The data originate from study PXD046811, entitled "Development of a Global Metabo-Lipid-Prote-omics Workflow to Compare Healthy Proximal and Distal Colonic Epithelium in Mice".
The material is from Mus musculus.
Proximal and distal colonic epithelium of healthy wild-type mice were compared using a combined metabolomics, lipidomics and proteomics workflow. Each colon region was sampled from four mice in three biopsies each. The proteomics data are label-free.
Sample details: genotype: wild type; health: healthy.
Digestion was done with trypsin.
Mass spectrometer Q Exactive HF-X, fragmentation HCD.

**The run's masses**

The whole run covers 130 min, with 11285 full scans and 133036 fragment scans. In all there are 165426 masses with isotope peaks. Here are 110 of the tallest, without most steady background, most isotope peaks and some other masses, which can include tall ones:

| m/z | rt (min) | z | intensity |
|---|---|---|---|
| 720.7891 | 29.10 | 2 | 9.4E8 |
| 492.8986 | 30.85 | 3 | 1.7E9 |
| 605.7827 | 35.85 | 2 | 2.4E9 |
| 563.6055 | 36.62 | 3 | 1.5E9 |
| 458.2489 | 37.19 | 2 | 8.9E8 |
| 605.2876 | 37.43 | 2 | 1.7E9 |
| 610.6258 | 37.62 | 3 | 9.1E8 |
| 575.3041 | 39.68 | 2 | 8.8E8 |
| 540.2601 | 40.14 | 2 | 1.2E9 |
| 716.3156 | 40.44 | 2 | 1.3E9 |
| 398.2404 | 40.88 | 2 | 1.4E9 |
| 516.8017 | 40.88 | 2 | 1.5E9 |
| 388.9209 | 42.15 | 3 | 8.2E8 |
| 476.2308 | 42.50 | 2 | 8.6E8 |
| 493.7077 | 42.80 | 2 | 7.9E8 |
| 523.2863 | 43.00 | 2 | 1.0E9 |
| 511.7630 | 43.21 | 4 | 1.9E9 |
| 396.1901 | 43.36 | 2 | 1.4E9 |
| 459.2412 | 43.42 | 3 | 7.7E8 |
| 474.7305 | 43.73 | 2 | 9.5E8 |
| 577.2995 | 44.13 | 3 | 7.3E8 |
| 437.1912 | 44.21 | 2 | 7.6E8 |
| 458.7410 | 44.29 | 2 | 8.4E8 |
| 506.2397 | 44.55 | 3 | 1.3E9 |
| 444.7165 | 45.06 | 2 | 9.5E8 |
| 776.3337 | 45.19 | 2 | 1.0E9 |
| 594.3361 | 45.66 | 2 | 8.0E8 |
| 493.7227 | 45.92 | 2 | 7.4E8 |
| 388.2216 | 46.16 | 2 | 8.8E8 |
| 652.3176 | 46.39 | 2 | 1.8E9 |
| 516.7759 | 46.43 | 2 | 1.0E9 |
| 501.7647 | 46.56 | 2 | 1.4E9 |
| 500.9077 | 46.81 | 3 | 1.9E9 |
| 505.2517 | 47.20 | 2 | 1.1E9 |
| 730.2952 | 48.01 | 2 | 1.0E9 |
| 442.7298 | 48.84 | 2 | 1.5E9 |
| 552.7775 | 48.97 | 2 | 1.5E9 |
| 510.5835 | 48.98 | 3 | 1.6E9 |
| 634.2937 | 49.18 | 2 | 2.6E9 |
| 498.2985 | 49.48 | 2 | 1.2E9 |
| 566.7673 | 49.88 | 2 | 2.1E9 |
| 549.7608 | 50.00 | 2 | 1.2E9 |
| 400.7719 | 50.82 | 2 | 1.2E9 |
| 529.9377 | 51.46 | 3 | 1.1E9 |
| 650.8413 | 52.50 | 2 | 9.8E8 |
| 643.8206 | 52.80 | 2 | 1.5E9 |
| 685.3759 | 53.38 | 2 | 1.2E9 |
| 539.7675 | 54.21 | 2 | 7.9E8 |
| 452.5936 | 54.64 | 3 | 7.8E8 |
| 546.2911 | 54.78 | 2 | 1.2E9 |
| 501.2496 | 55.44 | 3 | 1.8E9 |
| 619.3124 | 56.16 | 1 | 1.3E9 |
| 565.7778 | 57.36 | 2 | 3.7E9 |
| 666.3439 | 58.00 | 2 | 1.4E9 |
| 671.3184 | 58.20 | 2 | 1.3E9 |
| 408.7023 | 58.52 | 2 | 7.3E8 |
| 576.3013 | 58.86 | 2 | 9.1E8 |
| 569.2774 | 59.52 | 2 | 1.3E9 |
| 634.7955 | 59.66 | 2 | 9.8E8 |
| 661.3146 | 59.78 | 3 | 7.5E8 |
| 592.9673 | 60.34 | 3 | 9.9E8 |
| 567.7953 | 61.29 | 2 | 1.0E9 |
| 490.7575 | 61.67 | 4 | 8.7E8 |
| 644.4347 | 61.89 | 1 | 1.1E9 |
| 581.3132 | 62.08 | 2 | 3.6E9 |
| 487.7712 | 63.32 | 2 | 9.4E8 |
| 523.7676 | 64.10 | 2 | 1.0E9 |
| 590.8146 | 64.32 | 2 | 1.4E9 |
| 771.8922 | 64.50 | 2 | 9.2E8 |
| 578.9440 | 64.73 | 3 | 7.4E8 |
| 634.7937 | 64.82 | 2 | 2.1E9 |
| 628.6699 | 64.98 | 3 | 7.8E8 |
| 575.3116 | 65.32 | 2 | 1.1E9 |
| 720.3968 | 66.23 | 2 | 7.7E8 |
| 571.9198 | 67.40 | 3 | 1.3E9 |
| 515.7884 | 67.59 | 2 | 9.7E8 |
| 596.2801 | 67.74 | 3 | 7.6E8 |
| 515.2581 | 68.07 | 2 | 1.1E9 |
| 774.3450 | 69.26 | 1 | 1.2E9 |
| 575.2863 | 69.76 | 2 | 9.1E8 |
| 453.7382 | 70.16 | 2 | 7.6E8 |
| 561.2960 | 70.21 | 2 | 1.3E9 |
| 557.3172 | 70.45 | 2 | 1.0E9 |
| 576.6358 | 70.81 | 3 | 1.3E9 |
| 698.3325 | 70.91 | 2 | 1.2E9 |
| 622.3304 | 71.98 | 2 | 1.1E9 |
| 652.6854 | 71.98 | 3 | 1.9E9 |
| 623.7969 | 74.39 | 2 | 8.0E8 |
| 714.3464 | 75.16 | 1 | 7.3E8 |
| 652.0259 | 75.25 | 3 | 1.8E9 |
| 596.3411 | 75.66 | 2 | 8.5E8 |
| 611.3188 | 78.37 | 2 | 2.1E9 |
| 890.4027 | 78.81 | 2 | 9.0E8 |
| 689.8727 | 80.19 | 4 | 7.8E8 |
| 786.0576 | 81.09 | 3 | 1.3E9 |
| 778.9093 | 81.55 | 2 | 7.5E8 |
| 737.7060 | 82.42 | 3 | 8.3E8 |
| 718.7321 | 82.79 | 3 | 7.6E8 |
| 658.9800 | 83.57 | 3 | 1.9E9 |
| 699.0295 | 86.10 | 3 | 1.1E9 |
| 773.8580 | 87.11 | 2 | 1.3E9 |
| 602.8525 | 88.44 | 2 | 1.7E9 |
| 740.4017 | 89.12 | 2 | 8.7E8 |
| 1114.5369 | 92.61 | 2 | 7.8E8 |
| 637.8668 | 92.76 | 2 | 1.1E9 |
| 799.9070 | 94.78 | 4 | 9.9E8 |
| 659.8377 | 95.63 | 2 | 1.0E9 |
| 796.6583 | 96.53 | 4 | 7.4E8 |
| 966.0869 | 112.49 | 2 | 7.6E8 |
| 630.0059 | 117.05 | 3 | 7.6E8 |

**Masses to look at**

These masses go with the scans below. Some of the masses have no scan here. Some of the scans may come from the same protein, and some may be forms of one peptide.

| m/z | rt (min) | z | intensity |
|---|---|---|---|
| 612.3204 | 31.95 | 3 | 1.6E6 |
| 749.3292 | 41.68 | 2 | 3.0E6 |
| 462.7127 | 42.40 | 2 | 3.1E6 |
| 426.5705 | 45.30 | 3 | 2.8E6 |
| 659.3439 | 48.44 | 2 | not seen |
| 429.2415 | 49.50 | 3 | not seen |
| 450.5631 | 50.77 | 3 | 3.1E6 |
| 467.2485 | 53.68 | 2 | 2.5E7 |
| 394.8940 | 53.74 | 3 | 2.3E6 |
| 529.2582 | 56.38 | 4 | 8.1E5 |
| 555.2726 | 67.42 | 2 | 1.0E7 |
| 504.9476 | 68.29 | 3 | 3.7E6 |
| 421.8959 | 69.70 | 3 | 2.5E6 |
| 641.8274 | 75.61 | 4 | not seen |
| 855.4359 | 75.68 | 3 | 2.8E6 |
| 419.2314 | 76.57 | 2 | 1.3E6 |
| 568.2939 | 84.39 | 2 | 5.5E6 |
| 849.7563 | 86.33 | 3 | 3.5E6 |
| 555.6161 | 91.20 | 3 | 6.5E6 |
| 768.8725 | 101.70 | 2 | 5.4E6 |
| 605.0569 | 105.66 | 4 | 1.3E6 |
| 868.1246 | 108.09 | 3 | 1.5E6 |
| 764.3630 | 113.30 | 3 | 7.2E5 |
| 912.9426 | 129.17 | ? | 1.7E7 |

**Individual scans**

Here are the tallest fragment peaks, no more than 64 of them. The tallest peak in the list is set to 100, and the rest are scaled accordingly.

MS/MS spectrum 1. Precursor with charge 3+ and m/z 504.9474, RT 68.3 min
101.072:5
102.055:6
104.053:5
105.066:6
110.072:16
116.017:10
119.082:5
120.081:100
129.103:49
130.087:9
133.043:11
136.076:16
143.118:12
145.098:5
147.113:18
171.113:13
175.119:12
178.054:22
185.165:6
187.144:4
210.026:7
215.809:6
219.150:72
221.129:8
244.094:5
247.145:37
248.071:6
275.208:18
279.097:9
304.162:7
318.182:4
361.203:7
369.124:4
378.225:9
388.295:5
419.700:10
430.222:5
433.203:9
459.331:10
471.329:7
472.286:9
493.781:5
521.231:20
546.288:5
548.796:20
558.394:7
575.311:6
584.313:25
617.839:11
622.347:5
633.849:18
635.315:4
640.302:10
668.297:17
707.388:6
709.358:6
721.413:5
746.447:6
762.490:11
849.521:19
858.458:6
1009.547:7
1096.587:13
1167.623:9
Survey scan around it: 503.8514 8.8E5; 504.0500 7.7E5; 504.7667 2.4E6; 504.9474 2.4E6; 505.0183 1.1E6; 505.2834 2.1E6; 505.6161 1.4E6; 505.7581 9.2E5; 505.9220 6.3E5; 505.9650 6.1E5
Peak assignments:
147.11,y1 +K
275.21,y2 +K
388.30,y3 +I
459.33,y4 +A
558.39,y5 +V
762.49,y7 +GF
849.52,y8 +S
1009.55,y9 +C[+57.0215]
1096.59,y10 +S
548.80,y10++
1167.62,y11 +A
584.31,y11++
633.85,y12++ +V
707.39,y13++ +F
247.15,b2 +VF
129.10,y1-H2O
130.09,y1-NH3
575.31,y11-H2O++
219.15,a2
143.12,int. VA-CO
171.11,int. VA
248.07,int. SC[+57.0215]
318.18,int. FVA
120.08,Imm-F
133.04,Imm-C(cam)
Candidates: {"VFVASC[+57.0215]SGFVAIKK": "99%"}
Source protein: SH3 domain-binding glutamic acid-rich-like protein 2 (Sh3bgrl2, Q8BG73)

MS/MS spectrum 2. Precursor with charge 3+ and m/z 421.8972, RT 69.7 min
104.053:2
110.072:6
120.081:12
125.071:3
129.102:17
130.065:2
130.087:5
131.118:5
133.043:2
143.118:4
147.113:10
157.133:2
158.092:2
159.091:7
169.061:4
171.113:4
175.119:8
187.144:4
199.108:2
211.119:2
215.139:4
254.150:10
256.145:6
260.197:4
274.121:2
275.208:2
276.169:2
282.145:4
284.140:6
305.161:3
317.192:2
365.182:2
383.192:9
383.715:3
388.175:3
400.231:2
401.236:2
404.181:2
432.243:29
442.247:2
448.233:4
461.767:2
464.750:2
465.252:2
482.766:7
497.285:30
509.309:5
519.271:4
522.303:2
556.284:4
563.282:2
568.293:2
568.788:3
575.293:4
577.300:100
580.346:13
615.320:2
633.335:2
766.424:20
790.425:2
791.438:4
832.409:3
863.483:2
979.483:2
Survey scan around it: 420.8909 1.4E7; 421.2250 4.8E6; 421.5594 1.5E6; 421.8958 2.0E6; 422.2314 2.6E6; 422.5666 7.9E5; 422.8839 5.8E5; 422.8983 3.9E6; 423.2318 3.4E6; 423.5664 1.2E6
Peak assignments:
147.11,y1 +K
275.21,y2 +K
509.31,y4 +SF
580.35,y5 +A
766.42,y6 +W
383.72,y6++
863.48,y7 +P
432.24,y7++
482.77,y8++ +T
129.10,y1-H2O
130.09,y1-NH3
169.06,b2-H2O
282.15,b3-H2O
383.19,b4-H2O
120.08,Imm-F
159.09,Imm-W
Candidates: {"EGITPWASFKK": "99%"}
Source protein: A-kinase anchor protein 12 (Akap12, Q9WTQ5)

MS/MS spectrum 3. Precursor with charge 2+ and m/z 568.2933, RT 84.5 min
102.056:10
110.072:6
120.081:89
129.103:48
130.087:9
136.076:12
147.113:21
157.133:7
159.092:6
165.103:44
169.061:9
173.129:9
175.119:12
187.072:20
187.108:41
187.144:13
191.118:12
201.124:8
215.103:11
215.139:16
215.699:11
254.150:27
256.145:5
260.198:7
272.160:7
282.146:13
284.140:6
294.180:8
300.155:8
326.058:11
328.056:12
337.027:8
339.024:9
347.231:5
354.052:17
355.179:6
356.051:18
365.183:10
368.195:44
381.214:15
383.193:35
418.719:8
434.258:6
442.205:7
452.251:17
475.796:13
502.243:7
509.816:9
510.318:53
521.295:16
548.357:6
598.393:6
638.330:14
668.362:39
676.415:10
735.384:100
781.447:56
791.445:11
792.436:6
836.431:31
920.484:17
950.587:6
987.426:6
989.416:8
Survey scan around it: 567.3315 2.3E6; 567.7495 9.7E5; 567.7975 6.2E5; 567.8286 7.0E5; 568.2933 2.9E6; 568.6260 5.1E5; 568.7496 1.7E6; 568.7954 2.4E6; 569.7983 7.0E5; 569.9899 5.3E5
Compared with scan 2, this peptide measures about 128.10 Da lighter. Recurring here: that scan's y1. Shifted by that mass, divided by the ion's charge: that scan's y4 to 381.21 (y3 here), y5 to 452.25 (y4 here), y6 to 638.33 (y5 here), y7 to 735.38 (y6 here), y7++ to 368.20 (y6++ here).
Peak assignments:
147.11,y1 +K
294.18,y2 +F
381.21,y3 +S
452.25,y4 +A
638.33,y5 +W
735.38,y6 +P
368.20,y6++
836.43,y7 +T
418.72,y7++
187.07,b2 +EG
300.16,b3 +I
129.10,y1-H2O
130.09,y1-NH3
169.06,b2-H2O
282.15,b3-H2O
383.19,b4-H2O
102.06,a1
272.16,a3
187.14,int. IT-CO
215.14,int. IT
256.15,int. PW-CO
284.14,int. PW
355.18,int. PWA
442.21,int. PWAS
120.08,Imm-F
159.09,Imm-W
Candidates: {"EGITPWASFK": "99%"}
Source protein: A-kinase anchor protein 12 (Akap12, Q9WTQ5)

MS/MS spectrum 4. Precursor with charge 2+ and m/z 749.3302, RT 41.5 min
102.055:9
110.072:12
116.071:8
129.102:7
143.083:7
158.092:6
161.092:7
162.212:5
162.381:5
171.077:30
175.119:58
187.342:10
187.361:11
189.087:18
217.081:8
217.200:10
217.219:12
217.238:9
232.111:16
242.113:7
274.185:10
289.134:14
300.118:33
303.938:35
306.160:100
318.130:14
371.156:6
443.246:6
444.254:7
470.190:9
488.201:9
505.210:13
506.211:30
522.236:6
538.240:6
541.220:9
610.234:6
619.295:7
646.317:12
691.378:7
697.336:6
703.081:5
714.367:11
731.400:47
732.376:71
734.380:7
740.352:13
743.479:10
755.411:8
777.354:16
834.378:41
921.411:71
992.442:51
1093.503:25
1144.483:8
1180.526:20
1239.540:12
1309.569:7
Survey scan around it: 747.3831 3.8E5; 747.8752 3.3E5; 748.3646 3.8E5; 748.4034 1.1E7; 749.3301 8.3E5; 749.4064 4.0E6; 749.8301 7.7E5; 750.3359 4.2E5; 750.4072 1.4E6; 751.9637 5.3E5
Peak assignments:
175.12,y1 +R
274.19,y2 +V
646.32,y5 +QDE
777.35,y6 +M
834.38,y7 +G
921.41,y8 +S
992.44,y9 +A
1093.50,y10 +T
1180.53,y11 +S
1309.57,y12 +E
189.09,b2 +ST
318.13,b3 +E
506.21,b5 +ST
158.09,y1-NH3
538.24,y10-H2O++
171.08,b2-H2O
300.12,b3-H2O
488.20,b5-H2O
161.09,a2
217.08,int. ES
102.06,Imm-E
Candidates: {"STESTASGMQDEVR": "99%"}
Source protein: A-kinase anchor protein 12 (Akap12, Q9WTQ5)

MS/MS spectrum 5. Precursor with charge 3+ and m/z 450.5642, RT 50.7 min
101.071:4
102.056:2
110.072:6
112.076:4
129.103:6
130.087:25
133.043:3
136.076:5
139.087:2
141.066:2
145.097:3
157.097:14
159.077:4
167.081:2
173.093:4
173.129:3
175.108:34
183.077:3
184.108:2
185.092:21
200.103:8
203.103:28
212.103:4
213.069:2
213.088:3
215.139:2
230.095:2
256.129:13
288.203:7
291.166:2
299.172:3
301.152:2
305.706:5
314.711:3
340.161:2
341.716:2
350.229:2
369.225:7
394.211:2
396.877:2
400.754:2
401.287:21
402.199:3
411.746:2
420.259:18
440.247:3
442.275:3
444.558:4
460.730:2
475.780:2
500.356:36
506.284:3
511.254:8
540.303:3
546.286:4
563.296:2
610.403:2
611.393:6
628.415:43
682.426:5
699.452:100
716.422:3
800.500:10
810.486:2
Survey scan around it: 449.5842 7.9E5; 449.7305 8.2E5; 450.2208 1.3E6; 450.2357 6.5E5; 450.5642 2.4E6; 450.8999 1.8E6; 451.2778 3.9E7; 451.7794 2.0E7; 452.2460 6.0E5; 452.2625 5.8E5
Peak assignments:
563.30,y4
460.73,y7++ +DEL
511.25,y8++ +T
129.10,y1-H2O
130.09,y1-NH3
394.21,y6-H2O++
101.07,a1
444.56,parent-H2O+++
102.06,Imm-E
133.04,Imm-C(cam)
Candidates: {"QSITDELKQC[+57.0215]K": "90%"}
Source protein: Sarcolemmal membrane-associated protein (Slmap, Q3URD3)
Looks chimeric with: TTAQVLIR (2+, m/z 451.28): b2 203.10, y2 288.20, y3 401.29, b4 402.20, y4 500.36, y5 628.42, y6 699.45, y7 800.50

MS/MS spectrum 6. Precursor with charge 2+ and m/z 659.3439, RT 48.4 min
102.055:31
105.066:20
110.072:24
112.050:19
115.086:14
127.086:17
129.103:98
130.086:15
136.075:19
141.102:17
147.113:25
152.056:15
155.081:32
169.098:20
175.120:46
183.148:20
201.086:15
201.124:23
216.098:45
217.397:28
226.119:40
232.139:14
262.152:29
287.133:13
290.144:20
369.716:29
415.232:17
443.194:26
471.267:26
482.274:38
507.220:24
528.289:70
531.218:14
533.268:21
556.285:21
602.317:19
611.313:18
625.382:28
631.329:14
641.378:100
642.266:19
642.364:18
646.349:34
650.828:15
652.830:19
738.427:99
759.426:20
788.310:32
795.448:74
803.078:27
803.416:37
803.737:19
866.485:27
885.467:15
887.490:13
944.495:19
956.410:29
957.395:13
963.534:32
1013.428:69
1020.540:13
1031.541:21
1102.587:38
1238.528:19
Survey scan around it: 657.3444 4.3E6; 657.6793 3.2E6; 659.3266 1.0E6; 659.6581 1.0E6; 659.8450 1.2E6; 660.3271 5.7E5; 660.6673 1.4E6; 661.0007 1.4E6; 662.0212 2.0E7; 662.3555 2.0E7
Peak assignments:
175.12,y1 +R
262.15,y2 +S
533.27,y5 +AAE
646.35,y6 +L
759.43,y7 +L
887.49,y8 +Q
1031.54,y10 +SG
1102.59,y11 +A
216.10,b2 +SQ
287.13,b3 +A
650.83,parent-NH3++
102.06,Imm-E
Candidates: {"SQASGQLLAAESR": "99%"}
Source protein: Hamartin (Tsc1, Q9EP53)

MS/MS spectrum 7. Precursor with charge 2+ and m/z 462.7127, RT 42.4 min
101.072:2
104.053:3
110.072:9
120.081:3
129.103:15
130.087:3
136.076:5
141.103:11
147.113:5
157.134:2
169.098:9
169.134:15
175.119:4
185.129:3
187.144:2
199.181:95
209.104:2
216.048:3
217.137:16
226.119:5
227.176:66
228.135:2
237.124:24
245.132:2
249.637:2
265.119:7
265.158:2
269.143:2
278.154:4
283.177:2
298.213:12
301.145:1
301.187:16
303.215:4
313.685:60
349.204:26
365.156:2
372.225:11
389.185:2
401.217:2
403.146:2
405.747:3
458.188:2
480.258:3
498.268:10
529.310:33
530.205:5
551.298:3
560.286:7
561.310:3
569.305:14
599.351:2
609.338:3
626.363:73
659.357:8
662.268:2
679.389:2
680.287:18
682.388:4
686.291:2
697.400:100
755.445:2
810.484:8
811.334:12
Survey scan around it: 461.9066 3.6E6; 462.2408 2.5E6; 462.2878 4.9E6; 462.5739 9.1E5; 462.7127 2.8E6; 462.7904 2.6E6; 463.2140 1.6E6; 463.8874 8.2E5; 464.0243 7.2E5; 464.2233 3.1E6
Peak assignments:
147.11,y1 +K
278.15,y2 +M
680.29,y6
811.33,y7 +M
245.13,b2 +IM
129.10,y1-H2O
130.09,y1-NH3
389.19,y3-H2O
217.14,a2
104.05,Imm-M
Candidates: {"IMGTDEMK": "90%"}
Source protein: Annexin A8 (Anxa8, O35640)
Looks chimeric with: AHSSM[+15.9949]VGVNLPQK (3+, m/z 461.91): b2 209.10, y3 372.23, b5 530.21, y5 599.35, b7 686.29, y7 755.45

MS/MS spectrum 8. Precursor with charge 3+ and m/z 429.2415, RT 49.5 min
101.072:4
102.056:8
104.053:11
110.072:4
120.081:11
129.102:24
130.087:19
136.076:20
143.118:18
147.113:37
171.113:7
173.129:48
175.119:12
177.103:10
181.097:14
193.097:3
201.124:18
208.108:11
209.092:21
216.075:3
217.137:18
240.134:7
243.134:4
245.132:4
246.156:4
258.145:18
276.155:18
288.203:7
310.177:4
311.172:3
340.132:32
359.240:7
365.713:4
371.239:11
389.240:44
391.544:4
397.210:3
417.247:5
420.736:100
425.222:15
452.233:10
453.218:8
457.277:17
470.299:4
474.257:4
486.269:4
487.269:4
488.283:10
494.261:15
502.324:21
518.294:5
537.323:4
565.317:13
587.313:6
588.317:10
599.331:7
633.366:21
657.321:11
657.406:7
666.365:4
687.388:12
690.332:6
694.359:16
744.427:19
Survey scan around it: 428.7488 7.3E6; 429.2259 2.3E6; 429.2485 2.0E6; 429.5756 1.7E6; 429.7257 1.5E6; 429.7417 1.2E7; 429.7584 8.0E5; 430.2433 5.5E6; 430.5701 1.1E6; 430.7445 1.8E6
Peak assignments:
175.12,y1 +R
246.16,y2 +A
359.24,y3 +L
488.28,y4 +E
258.15,b2 +KE
470.30,b4 +LV
240.13,b2-H2O
101.07,Imm-Q
102.06,Imm-E
Candidates: {"KELVEAQELAR": "90%"}
Source protein: Sarcolemmal membrane-associated protein (Slmap, Q3URD3)

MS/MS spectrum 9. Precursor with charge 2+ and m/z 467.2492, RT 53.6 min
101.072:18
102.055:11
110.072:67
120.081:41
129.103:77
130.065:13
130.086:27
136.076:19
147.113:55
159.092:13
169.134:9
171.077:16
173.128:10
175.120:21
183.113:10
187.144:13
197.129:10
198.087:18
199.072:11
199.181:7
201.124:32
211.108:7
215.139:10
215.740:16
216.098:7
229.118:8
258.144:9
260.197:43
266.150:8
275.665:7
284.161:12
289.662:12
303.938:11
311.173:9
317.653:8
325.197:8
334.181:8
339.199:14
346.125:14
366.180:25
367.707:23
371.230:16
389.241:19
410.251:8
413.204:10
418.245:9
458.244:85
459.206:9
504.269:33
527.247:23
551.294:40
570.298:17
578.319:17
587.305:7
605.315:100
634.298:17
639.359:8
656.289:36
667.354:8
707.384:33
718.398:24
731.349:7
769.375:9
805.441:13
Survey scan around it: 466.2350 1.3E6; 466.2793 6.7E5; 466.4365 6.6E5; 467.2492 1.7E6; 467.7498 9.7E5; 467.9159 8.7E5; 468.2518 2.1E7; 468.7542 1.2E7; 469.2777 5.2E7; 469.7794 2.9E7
Peak assignments:
147.11,y1 +K
260.20,y2 +L
389.24,y3 +E
504.27,y4 +D
605.32,y5 +T
718.40,y6 +I
216.10,b2 +QS
129.10,y1-H2O
130.09,y1-NH3
371.23,y3-H2O
587.31,y5-H2O
198.09,b2-H2O
199.07,b2-NH3
311.17,b3-H2O
413.20,b4-NH3
527.25,b5-H2O
656.29,b6-H2O
769.38,b7-H2O
101.07,a1
458.24,parent-H2O++
173.13,int. SI-CO
183.11,int. SI-H2O
187.14,int. IT-CO
197.13,int. IT-H2O
201.12,int. SI
215.14,int. IT
346.13,int. TDE
459.21,int. ITDE
102.06,Imm-E
Candidates: {"QSITDELK": "99%"}
Source protein: Sarcolemmal membrane-associated protein (Slmap, Q3URD3)

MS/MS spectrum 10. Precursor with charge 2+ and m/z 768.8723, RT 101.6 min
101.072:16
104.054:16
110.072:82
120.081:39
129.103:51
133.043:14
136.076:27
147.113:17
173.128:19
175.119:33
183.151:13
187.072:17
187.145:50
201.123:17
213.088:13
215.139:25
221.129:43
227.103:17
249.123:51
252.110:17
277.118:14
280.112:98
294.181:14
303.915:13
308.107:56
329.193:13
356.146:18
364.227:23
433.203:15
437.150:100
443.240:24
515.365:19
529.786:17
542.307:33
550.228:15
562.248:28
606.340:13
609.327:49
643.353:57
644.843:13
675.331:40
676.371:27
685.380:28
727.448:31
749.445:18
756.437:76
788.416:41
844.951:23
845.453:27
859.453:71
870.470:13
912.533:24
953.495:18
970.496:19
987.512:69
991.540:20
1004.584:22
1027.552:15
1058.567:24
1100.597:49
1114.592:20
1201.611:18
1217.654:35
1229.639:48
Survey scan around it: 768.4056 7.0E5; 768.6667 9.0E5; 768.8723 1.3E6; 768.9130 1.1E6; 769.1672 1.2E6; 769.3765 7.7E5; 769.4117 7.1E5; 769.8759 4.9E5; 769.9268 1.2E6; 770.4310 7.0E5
Peak assignments:
175.12,y1 +R
433.20,y3 +EE
562.25,y4 +E
675.33,y5 +L
788.42,y6 +L
859.45,y7 +A
987.51,y8 +Q
1100.60,y9 +L
1229.64,y10 +E
308.11,b2 +C[+57.0215]F
437.15,b3 +E
550.23,b4 +L
133.04,a1
280.11,a2
101.07,Imm-Q
120.08,Imm-F
Candidates: {"C[+57.0215]FELQALLEEER": "99%"}
Source protein: Sarcolemmal membrane-associated protein (Slmap, Q3URD3)

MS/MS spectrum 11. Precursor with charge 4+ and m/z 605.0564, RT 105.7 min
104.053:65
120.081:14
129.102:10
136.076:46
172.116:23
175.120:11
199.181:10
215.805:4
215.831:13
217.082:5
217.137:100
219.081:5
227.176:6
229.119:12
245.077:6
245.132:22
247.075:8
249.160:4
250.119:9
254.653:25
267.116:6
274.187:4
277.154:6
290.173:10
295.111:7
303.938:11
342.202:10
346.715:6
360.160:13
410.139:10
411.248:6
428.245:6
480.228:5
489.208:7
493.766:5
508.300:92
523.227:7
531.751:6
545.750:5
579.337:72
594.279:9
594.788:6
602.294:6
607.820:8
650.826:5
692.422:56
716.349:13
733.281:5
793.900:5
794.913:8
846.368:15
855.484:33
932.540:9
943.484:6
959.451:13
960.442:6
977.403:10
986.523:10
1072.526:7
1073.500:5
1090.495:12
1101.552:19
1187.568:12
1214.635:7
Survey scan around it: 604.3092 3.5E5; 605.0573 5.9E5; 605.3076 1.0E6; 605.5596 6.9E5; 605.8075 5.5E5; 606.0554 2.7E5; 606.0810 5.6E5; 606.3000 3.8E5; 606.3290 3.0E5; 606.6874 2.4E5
Peak assignments:
175.12,y1 +R
274.19,y2 +V
411.25,y3 +H
508.30,y4 +P
254.65,y4++
579.34,y5 +A
290.17,y5++
692.42,y6 +L
346.72,y6++
855.48,y7 +Y
428.25,y7++
986.52,y8 +M
493.77,y8++
1101.55,y9 +D
1214.64,y10 +L
607.82,y10++
245.13,b2 +ML
360.16,b3 +D
489.21,b4 +E
977.40,b8
1090.50,b9 +L
545.75,b9++
602.29,b10++ +L
716.35,b12++ +LD
1072.53,b18++
217.14,a2
199.18,int. LL-CO
217.08,int. DE-CO
219.08,int. DM-CO
227.18,int. LL
229.12,int. LD
245.08,int. DE
247.08,int. DM
249.16,int. YL-CO
267.12,int. MY-CO
277.15,int. YL
295.11,int. MY
342.20,int. LLD
410.14,int. DMY
523.23,int. LDMY
104.05,Imm-M
136.08,Imm-Y
Candidates: {"MLDEMKDNLLLDMYLAPHVR": "99%"}
Source protein: COP9 signalosome complex subunit 1 (Gps1, Q99LD4)

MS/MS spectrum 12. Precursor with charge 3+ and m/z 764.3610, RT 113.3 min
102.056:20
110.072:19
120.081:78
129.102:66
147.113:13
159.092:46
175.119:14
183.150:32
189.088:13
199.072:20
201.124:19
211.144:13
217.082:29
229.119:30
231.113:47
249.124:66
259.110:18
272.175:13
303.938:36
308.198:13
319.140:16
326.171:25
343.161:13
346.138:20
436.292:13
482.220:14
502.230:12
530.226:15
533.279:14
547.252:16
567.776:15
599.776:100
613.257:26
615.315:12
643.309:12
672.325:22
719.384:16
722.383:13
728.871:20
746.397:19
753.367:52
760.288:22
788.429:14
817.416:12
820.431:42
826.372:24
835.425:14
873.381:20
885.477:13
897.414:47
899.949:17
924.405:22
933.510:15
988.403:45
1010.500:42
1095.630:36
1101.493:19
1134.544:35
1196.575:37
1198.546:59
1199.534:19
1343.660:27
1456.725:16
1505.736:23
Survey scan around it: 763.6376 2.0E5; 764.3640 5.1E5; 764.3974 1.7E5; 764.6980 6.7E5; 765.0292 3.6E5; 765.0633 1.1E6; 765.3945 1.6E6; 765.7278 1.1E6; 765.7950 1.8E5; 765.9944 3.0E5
Peak assignments:
147.11,y1 +K
826.37,y6
897.41,y7 +A
1010.50,y8 +L
1196.58,y9 +W
1343.66,y10 +F
672.33,y10++
1456.73,y11 +L
728.87,y11++
835.43,y13++ +NV
899.95,y14++ +E
129.10,y1-H2O
259.11,b2-H2O
346.14,b3-H2O
102.06,a1
249.12,a2
343.16,int. ENV
120.08,Imm-F
159.09,Imm-W
Candidates: {"EFSEENVLFWLAC[+57.0215]EDFKK": "99%"}
Source protein: Regulator of G-protein signaling 10 (Rgs10, Q9CQE5)
Looks chimeric with: LDGNFLKPPIPLDLM[+15.9949]MC[+57.0215]FR (3+, m/z 765.06): y1 175.12, b2 229.12, y3 482.22, b5 547.25, y4 613.26, b7 788.43, y6 873.38, y7 988.40, y8 1101.49, y9 1198.55, y12 1505.74

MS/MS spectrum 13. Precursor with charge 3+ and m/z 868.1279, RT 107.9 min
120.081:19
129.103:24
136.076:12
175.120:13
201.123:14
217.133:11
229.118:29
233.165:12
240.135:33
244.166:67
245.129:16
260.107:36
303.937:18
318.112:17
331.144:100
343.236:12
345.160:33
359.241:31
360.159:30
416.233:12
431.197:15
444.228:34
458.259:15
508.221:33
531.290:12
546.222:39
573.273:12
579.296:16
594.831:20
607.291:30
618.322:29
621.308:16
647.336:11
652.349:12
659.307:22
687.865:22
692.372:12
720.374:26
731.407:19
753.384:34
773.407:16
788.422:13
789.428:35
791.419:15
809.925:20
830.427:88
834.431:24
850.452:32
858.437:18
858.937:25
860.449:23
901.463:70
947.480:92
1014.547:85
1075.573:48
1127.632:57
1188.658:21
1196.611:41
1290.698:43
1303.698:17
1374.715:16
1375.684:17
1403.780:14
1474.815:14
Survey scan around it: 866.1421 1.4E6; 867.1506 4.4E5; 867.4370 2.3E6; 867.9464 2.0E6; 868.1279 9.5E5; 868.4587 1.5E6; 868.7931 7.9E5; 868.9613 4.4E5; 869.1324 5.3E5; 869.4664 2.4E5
Peak assignments:
175.12,y1 +R
692.37,y6
789.43,y7 +P
1196.61,y10 +PFY
834.43,b7
647.34,b12++
573.27,b5-NH3
947.48,b17-NH3++
1075.57,b20-H2O++
120.08,Imm-F
136.08,Imm-Y
Candidates: {"QNHPLPFPPPPALPFYPASVYPR": "90%"}
Source protein: Constitutive coactivator of PPAR-gamma-like protein 1 (FAM120A, Q6A0A9)
Looks chimeric with: DLMADLKSEISGDLAR (2+, m/z 867.44): b2 229.12, y3 359.24, b3 360.16, b4 431.20, y5 531.29, b5 546.22, y6 618.32, b6 659.31, y7 731.41, y8 860.45, y11 1188.66

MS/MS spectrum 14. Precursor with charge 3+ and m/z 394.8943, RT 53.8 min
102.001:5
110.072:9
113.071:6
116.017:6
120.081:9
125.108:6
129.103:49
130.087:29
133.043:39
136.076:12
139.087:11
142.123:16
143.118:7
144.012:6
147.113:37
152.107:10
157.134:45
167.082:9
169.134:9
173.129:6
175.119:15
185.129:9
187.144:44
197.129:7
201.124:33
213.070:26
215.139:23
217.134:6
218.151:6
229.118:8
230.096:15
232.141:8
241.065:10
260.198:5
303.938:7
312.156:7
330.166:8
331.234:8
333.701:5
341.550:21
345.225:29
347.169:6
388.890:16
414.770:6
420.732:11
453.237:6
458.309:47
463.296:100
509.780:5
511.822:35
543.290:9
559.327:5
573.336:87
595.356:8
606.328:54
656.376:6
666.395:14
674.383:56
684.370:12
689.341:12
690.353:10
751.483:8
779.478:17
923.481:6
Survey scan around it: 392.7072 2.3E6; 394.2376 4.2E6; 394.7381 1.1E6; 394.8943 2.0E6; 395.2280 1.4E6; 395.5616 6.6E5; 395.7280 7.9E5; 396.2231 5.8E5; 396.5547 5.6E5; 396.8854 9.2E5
Peak assignments:
147.11,y1 +K
260.20,y2 +L
331.23,y3 +A
414.77,y7++
463.30,y8++ +P
511.82,y9++ +P
341.55,y9+++
923.48,b8
129.10,y1-H2O
130.09,y1-NH3
453.24,b8-H2O++
509.78,b9-H2O++
133.04,a1
230.10,a2
388.89,parent-H2O+++
595.36,int. PLRVE
666.40,int. PLRVEA
Candidates: {"C[+57.0215]PPLRVEALK": "99%"}
Source protein: COP9 signalosome complex subunit 1 (Gps1, Q99LD4)

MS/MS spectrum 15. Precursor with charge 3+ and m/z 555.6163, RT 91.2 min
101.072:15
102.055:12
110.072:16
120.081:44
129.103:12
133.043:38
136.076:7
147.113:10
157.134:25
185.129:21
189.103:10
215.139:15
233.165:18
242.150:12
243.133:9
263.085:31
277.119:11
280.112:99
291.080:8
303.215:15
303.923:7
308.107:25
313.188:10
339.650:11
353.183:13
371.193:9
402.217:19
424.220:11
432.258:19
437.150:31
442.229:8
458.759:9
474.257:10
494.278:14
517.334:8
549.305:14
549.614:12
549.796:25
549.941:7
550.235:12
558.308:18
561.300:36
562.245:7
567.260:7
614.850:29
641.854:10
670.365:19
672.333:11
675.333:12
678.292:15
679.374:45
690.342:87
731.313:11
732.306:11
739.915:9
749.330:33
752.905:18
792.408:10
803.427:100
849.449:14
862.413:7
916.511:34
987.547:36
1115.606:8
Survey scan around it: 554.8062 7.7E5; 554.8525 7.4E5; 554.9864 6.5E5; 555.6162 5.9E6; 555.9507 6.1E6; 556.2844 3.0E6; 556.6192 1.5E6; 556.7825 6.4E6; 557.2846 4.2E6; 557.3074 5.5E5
Against scan 10, this peptide measures about 128.10 Da heavier. The peaks in common include that scan's b2, b3 and b4. Shifted by that mass: scan 10's y1 to 303.22 (y2 here), y3 to 561.30 (y4 here), y4 to 690.34 (y5 here), y5 to 803.43 (y6 here), y6 to 916.51 (y7 here).
Peak assignments:
147.11,y1 +K
303.22,y2 +R
432.26,y3 +E
561.30,y4 +E
690.34,y5 +E
803.43,y6 +L
402.22,y6++
916.51,y7 +L
458.76,y7++
987.55,y8 +A
494.28,y8++
1115.61,y9 +Q
558.31,y9++
614.85,y10++ +L
679.37,y11++ +E
752.91,y12++ +F
308.11,b2 +C[+57.0215]F
437.15,b3 +E
550.24,b4 +L
678.29,b5 +Q
749.33,b6 +A
862.41,b7 +L
129.10,y1-H2O
672.33,y5-H2O
549.31,y9-H2O++
549.80,y9-NH3++
670.37,y11-H2O++
731.31,b6-H2O
732.31,b6-NH3
133.04,a1
280.11,a2
549.61,parent-H2O+++
549.94,parent-NH3+++
157.13,int. AL-CO
185.13,int. AL
215.14,int. EL-CO
242.15,int. LQ
243.13,int. EL
277.12,int. FE
313.19,int. LQA
353.18,int. ELQ-H2O
371.19,int. ELQ
442.23,int. ELQA
101.07,Imm-Q
102.06,Imm-E
120.08,Imm-F
Candidates: {"C[+57.0215]FELQALLEEERK": "99%"}
Source protein: Sarcolemmal membrane-associated protein (Slmap, Q3URD3)

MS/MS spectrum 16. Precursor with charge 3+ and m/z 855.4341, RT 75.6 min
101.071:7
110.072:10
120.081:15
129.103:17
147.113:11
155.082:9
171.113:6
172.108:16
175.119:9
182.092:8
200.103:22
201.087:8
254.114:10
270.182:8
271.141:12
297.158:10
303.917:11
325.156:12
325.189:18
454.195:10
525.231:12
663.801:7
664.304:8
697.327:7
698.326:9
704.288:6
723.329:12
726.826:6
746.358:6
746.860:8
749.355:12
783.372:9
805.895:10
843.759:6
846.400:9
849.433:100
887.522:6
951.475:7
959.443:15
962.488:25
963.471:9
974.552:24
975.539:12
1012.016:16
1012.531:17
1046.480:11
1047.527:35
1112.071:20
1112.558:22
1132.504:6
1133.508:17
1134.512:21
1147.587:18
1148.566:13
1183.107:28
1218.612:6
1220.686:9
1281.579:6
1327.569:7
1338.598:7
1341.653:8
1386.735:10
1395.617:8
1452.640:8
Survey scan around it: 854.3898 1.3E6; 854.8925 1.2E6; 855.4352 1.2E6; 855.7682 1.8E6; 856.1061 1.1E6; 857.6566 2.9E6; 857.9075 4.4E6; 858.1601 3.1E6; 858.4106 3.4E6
Peak assignments:
147.11,y1 +K
887.52,y7
974.55,y8 +S
1220.69,y10 +FV
962.49,y16++
1012.02,y17++ +V
1047.53,y18++ +A
1112.07,y19++ +E
1147.59,y20++ +A
1183.11,y21++ +A
1218.61,y22++ +A
200.10,b2 +QA
271.14,b3 +A
129.10,y1-H2O
182.09,b2-H2O
254.11,b3-NH3
325.16,b4-NH3
454.20,b5-NH3
525.23,b6-NH3
1327.57,b13-NH3
663.80,b13-H2O++
664.30,b13-NH3++
101.07,a1
172.11,a2
849.43,parent-H2O+++
171.11,int. AV
201.09,int. AE
120.08,Imm-F
Candidates: {"QAAAEAVSERDTDFVSLQEELKK": "99%"}
Source protein: Sarcolemmal membrane-associated protein (Slmap, Q3URD3)

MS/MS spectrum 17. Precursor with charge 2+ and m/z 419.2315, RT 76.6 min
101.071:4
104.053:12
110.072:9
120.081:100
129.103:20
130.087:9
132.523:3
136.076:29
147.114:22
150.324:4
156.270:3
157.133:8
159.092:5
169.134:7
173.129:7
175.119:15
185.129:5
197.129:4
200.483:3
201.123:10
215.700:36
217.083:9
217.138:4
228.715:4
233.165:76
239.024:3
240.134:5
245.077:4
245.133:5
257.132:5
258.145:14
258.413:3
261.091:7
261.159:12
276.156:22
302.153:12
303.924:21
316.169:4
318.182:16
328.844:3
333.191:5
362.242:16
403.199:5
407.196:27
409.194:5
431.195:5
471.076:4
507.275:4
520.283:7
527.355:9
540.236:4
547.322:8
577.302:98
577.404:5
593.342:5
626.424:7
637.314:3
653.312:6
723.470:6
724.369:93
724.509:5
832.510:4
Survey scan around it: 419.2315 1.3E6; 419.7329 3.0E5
Peak assignments:
147.11,y1 +K
276.16,y2 +E
407.20,y3 +M
520.28,y4 +L
577.30,y5 +G
724.37,y6 +F
261.16,b2 +IF
318.18,b3 +G
129.10,y1-H2O
130.09,y1-NH3
258.15,y2-H2O
233.17,a2
217.14,int. LM-CO
245.13,int. LM
261.09,int. ME
302.15,int. GLM
431.20,int. GLME
104.05,Imm-M
120.08,Imm-F
Candidates: {"IFGLMEK": "99%"}
Source protein: Regulator of G-protein signaling 3 (Rgs3, Q9DC04)

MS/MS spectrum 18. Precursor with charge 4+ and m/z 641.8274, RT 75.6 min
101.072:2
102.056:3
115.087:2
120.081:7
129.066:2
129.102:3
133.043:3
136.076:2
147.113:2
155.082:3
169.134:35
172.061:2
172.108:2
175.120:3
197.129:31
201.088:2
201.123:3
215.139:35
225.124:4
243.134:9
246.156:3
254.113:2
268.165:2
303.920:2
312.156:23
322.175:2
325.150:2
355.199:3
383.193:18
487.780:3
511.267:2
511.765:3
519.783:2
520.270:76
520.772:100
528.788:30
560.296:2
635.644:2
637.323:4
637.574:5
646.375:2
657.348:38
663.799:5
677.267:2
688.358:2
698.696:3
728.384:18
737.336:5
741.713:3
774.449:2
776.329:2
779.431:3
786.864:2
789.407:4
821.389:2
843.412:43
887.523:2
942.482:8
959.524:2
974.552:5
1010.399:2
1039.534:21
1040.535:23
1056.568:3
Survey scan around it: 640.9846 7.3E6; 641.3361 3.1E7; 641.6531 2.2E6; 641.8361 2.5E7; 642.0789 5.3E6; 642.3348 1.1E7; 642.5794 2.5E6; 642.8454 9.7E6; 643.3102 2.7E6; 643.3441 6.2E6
The same neutral mass as scan 16, in a different charge state and at about the same time. The peaks in common include scan 16's y1, y7 and y8.
Peak assignments:
147.11,y1 +K
646.38,y5
887.52,y7 +LQ
974.55,y8 +S
487.78,y8++
698.70,y18+++
741.71,y19+++ +E
129.10,y1-H2O
254.11,b3-NH3
325.15,b4-NH3
663.80,b13-H2O++
737.34,b14-H2O++
786.86,b15-H2O++
101.07,a1
172.11,a2
637.32,parent-H2O++++
637.57,parent-NH3++++
102.06,Imm-E
120.08,Imm-F
Candidates: {"QAAAEAVSERDTDFVSLQEELKK": "90%"}
Source protein: Sarcolemmal membrane-associated protein (Slmap, Q3URD3)
Looks chimeric with: EIPVDAPWQAR (2+, m/z 641.33): y1 175.12, b2 243.13, y2 246.16, y4 560.30, y5 657.35, y6 728.38, y7 843.41, y8 942.48, y9 1039.53

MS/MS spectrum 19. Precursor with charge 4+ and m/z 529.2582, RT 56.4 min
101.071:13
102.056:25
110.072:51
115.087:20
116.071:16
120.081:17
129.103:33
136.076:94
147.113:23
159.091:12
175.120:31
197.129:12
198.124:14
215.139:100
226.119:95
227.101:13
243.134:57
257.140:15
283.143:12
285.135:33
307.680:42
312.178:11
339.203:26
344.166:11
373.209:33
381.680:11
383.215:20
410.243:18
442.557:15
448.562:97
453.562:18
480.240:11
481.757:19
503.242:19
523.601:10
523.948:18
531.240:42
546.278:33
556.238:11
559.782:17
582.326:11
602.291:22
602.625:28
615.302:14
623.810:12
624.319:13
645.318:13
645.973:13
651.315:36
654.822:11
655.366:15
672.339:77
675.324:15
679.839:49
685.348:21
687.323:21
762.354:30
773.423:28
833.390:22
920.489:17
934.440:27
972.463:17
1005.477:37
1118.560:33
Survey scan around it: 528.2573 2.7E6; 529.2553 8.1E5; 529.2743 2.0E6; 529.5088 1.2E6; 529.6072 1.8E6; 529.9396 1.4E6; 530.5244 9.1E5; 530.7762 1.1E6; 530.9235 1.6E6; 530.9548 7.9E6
Peak assignments:
175.12,y1 +R
679.84,y12++
453.56,y12+++
531.24,b5
344.17,y2-NH3
101.07,Imm-Q
102.06,Imm-E
159.09,Imm-W
Candidates: {"KEASDPQPEDVDGGLKSWR": "60%"}
Source protein: F-actin-capping protein subunit alpha-1 (Capza1, P47753), if the peptide is right
Looks chimeric with: LEPQIATASEYAHR (3+, m/z 529.27): b2 243.13, y2 312.18, y3 383.22, y4 546.28, y5 675.32, y6 762.35, y7 833.39, y8 934.44, y9 1005.48, y10 1118.56

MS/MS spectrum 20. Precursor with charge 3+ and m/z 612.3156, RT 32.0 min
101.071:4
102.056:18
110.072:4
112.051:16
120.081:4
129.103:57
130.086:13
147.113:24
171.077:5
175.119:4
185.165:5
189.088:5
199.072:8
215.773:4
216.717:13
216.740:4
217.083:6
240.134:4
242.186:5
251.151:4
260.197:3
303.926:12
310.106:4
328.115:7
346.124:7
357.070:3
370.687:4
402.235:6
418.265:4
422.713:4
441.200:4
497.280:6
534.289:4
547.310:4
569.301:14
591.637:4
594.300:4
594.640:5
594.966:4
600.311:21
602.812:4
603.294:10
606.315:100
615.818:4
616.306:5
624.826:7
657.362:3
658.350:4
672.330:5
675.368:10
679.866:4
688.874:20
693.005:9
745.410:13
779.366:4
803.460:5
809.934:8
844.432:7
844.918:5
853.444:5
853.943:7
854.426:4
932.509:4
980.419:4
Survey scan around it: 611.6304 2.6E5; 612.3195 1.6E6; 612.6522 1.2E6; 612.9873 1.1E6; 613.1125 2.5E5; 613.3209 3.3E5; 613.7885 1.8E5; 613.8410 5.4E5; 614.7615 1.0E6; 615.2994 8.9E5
Peak assignments:
147.11,y1 +K
260.20,y2 +L
418.27,y4 +GT
547.31,y5 +E
675.37,y6 +Q
803.46,y7 +K
402.24,y7++
932.51,y8 +E
624.83,y11++ +QST
688.87,y12++ +K
745.41,y13++ +L
497.28,y13+++
809.93,y14++ +E
853.44,y15++ +S
217.08,b2 +ES
346.12,b3 +E
844.92,b15++
129.10,y1-H2O
130.09,y1-NH3
242.19,y2-H2O
657.36,y6-H2O
658.35,y6-NH3
615.82,y11-H2O++
616.31,y11-NH3++
679.87,y12-H2O++
844.43,y15-H2O++
199.07,b2-H2O
328.12,b3-H2O
441.20,b4-H2O
569.30,b5-H2O
779.37,b14-H2O++
102.06,a1
189.09,a2
606.32,parent-H2O+++
101.07,Imm-Q
853.94,y15++ M+1
Candidates: {"ESELKQSTEKQEGTLK": "90%"}
Source protein: A-kinase anchor protein 12 (Akap12, Q9WTQ5)

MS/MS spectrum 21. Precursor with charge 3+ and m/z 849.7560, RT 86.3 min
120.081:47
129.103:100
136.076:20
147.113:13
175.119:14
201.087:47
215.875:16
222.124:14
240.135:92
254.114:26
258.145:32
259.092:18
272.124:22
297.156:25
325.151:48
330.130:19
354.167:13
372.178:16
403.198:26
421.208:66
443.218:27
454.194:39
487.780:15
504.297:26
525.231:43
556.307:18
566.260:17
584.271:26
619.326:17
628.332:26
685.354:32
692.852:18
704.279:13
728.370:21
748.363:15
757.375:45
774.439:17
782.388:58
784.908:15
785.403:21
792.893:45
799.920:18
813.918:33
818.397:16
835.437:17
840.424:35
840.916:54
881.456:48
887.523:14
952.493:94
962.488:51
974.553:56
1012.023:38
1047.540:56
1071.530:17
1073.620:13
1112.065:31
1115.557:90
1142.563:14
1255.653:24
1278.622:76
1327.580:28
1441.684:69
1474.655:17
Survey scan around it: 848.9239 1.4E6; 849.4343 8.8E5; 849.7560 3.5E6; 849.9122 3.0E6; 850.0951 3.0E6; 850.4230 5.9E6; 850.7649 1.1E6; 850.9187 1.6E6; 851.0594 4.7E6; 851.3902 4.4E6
Relative to scan 16, this peptide measures about 17.03 Da lighter. Shared peaks include scan 16's y1, y7, y8, y16++, y17++, y18++ and y19++. Moved by the same mass: that scan's b3 to 254.11.
Peak assignments:
147.11,y1 +K
774.44,y6
887.52,y7 +L
974.55,y8 +S
487.78,y8++
1073.62,y9 +V
962.49,y16++
1012.02,y17++ +V
1047.54,y18++ +A
1112.07,y19++ +E
254.11,b3 +[-17.0265]-QAA
325.15,b4 +A
454.19,b5 +E
525.23,b6 +A
1327.58,b13
1474.66,b14 +F
129.10,y1-H2O
297.16,a4
272.12,int. AAE
354.17,int. EEL-H2O
372.18,int. EEL
120.08,Imm-F
Candidates: {"[-17.0265]-QAAAEAVSERDTDFVSLQEELKK": "99%"}
Source protein: Sarcolemmal membrane-associated protein (Slmap, Q3URD3)
Looks chimeric with: EKYYYAVYDMVVR (2+, m/z 849.92): y1 175.12, b2 258.15, b3 421.21, y4 504.30, b4 584.27, y5 619.33, y6 782.39, y7 881.46, y8 952.49, y9 1115.56, y10 1278.62, y11 1441.68

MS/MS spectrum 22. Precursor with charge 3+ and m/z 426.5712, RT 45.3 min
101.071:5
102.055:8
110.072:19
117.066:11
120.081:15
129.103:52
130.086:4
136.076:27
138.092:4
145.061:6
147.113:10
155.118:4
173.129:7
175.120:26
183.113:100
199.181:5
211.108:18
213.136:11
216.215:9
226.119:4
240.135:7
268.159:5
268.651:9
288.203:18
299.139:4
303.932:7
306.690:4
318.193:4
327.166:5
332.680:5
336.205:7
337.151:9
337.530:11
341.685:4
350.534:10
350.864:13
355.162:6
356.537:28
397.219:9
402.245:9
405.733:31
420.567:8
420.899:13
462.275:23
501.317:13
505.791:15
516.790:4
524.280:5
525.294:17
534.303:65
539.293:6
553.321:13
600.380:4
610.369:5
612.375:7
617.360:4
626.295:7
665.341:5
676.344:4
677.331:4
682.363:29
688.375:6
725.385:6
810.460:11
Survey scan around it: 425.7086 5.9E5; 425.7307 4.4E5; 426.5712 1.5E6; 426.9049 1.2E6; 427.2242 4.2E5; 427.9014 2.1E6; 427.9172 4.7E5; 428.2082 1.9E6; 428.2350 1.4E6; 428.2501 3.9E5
Peak assignments:
175.12,y1 +R
288.20,y2 +L
213.14,y3++ +H
553.32,y4 +Q
682.36,y5 +E
341.69,y5++
810.46,y6 +K
405.73,y6++
462.28,y7++ +L
505.79,y8++ +S
337.53,y8+++
534.30,y9++ +G
356.54,y9+++
211.11,b2 +[-17.0265]-QV
355.16,b4 +GS
725.39,b7 +LKE
268.65,y4-NH3++
665.34,y5-NH3
332.68,y5-H2O++
397.22,y6-NH3++
525.29,y9-H2O++
337.15,b4-H2O
183.11,a2
240.14,a3
327.17,a4
420.57,parent-H2O+++
420.90,parent-NH3+++
117.07,int. GS-CO
145.06,int. GS
101.07,Imm-Q
102.06,Imm-E
110.07,Imm-H
Candidates: {"[-17.0265]-QVGSLKEQHLR": "99%"}
Source protein: Sarcolemmal membrane-associated protein (Slmap, Q3URD3)
Looks chimeric with: HVVPNEVVVQR (3+, m/z 425.91): b3 336.21, y3 402.25, y4 501.32, y5 600.38, b6 676.34

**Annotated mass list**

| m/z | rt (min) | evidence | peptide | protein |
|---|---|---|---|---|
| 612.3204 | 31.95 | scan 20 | ESELKQSTEKQEGTLK | Akap12 |
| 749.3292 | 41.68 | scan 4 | STESTASGMQDEVR | Akap12 |
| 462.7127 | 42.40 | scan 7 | IMGTDEMK | Anxa8 |
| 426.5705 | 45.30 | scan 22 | [-17.0265]-QVGSLKEQHLR | Slmap |
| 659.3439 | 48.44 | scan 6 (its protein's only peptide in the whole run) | SQASGQLLAAESR | Tsc1 (rests on one peptide) |
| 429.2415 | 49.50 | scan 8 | KELVEAQELAR | Slmap |
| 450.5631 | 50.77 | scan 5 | QSITDELKQC[+57.0215]K | Slmap |
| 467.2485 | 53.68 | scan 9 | QSITDELK | Slmap |
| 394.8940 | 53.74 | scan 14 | C[+57.0215]PPLRVEALK | Gps1 |
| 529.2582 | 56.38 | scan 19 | KEASDPQPEDVDGGLKSWR (uncertain) | Capza1, if the peptide is right |
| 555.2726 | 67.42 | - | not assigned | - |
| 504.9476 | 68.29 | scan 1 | VFVASC[+57.0215]SGFVAIKK | Sh3bgrl2 |
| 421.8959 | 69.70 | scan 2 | EGITPWASFKK | Akap12 |
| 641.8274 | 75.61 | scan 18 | QAAAEAVSERDTDFVSLQEELKK | Slmap |
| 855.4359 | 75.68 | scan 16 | QAAAEAVSERDTDFVSLQEELKK | Slmap |
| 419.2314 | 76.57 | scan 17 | IFGLMEK | Rgs3 |
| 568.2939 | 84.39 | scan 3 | EGITPWASFK | Akap12 |
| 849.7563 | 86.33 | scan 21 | [-17.0265]-QAAAEAVSERDTDFVSLQEELKK | Slmap |
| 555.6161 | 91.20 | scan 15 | C[+57.0215]FELQALLEEERK | Slmap |
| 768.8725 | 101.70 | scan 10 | C[+57.0215]FELQALLEEER | Slmap |
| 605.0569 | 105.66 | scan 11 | MLDEMKDNLLLDMYLAPHVR | Gps1 |
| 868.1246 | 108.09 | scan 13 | QNHPLPFPPPPALPFYPASVYPR | FAM120A |
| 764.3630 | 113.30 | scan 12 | EFSEENVLFWLAC[+57.0215]EDFKK | Rgs10 |
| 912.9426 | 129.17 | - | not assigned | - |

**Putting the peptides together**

- Scans 2, 3, 4 and 20: 4 peptides of A-kinase anchor protein 12 (Akap12, Q9WTQ5). These scans cover residues 215-230, 591-601 and 631-644 of its 1684 residues.
- Scans 5, 8, 9, 10, 15, 16, 18, 21 and 22: 7 peptides of Sarcolemmal membrane-associated protein (Slmap, Q3URD3). These scans cover residues 521-531, 537-549, 606-628, 738-748 and 793-803 of its 845 residues.
- Scans 11 and 14: 2 peptides of COP9 signalosome complex subunit 1 (Gps1, Q99LD4). These scans cover residues 51-60 and 324-343 of its 471 residues.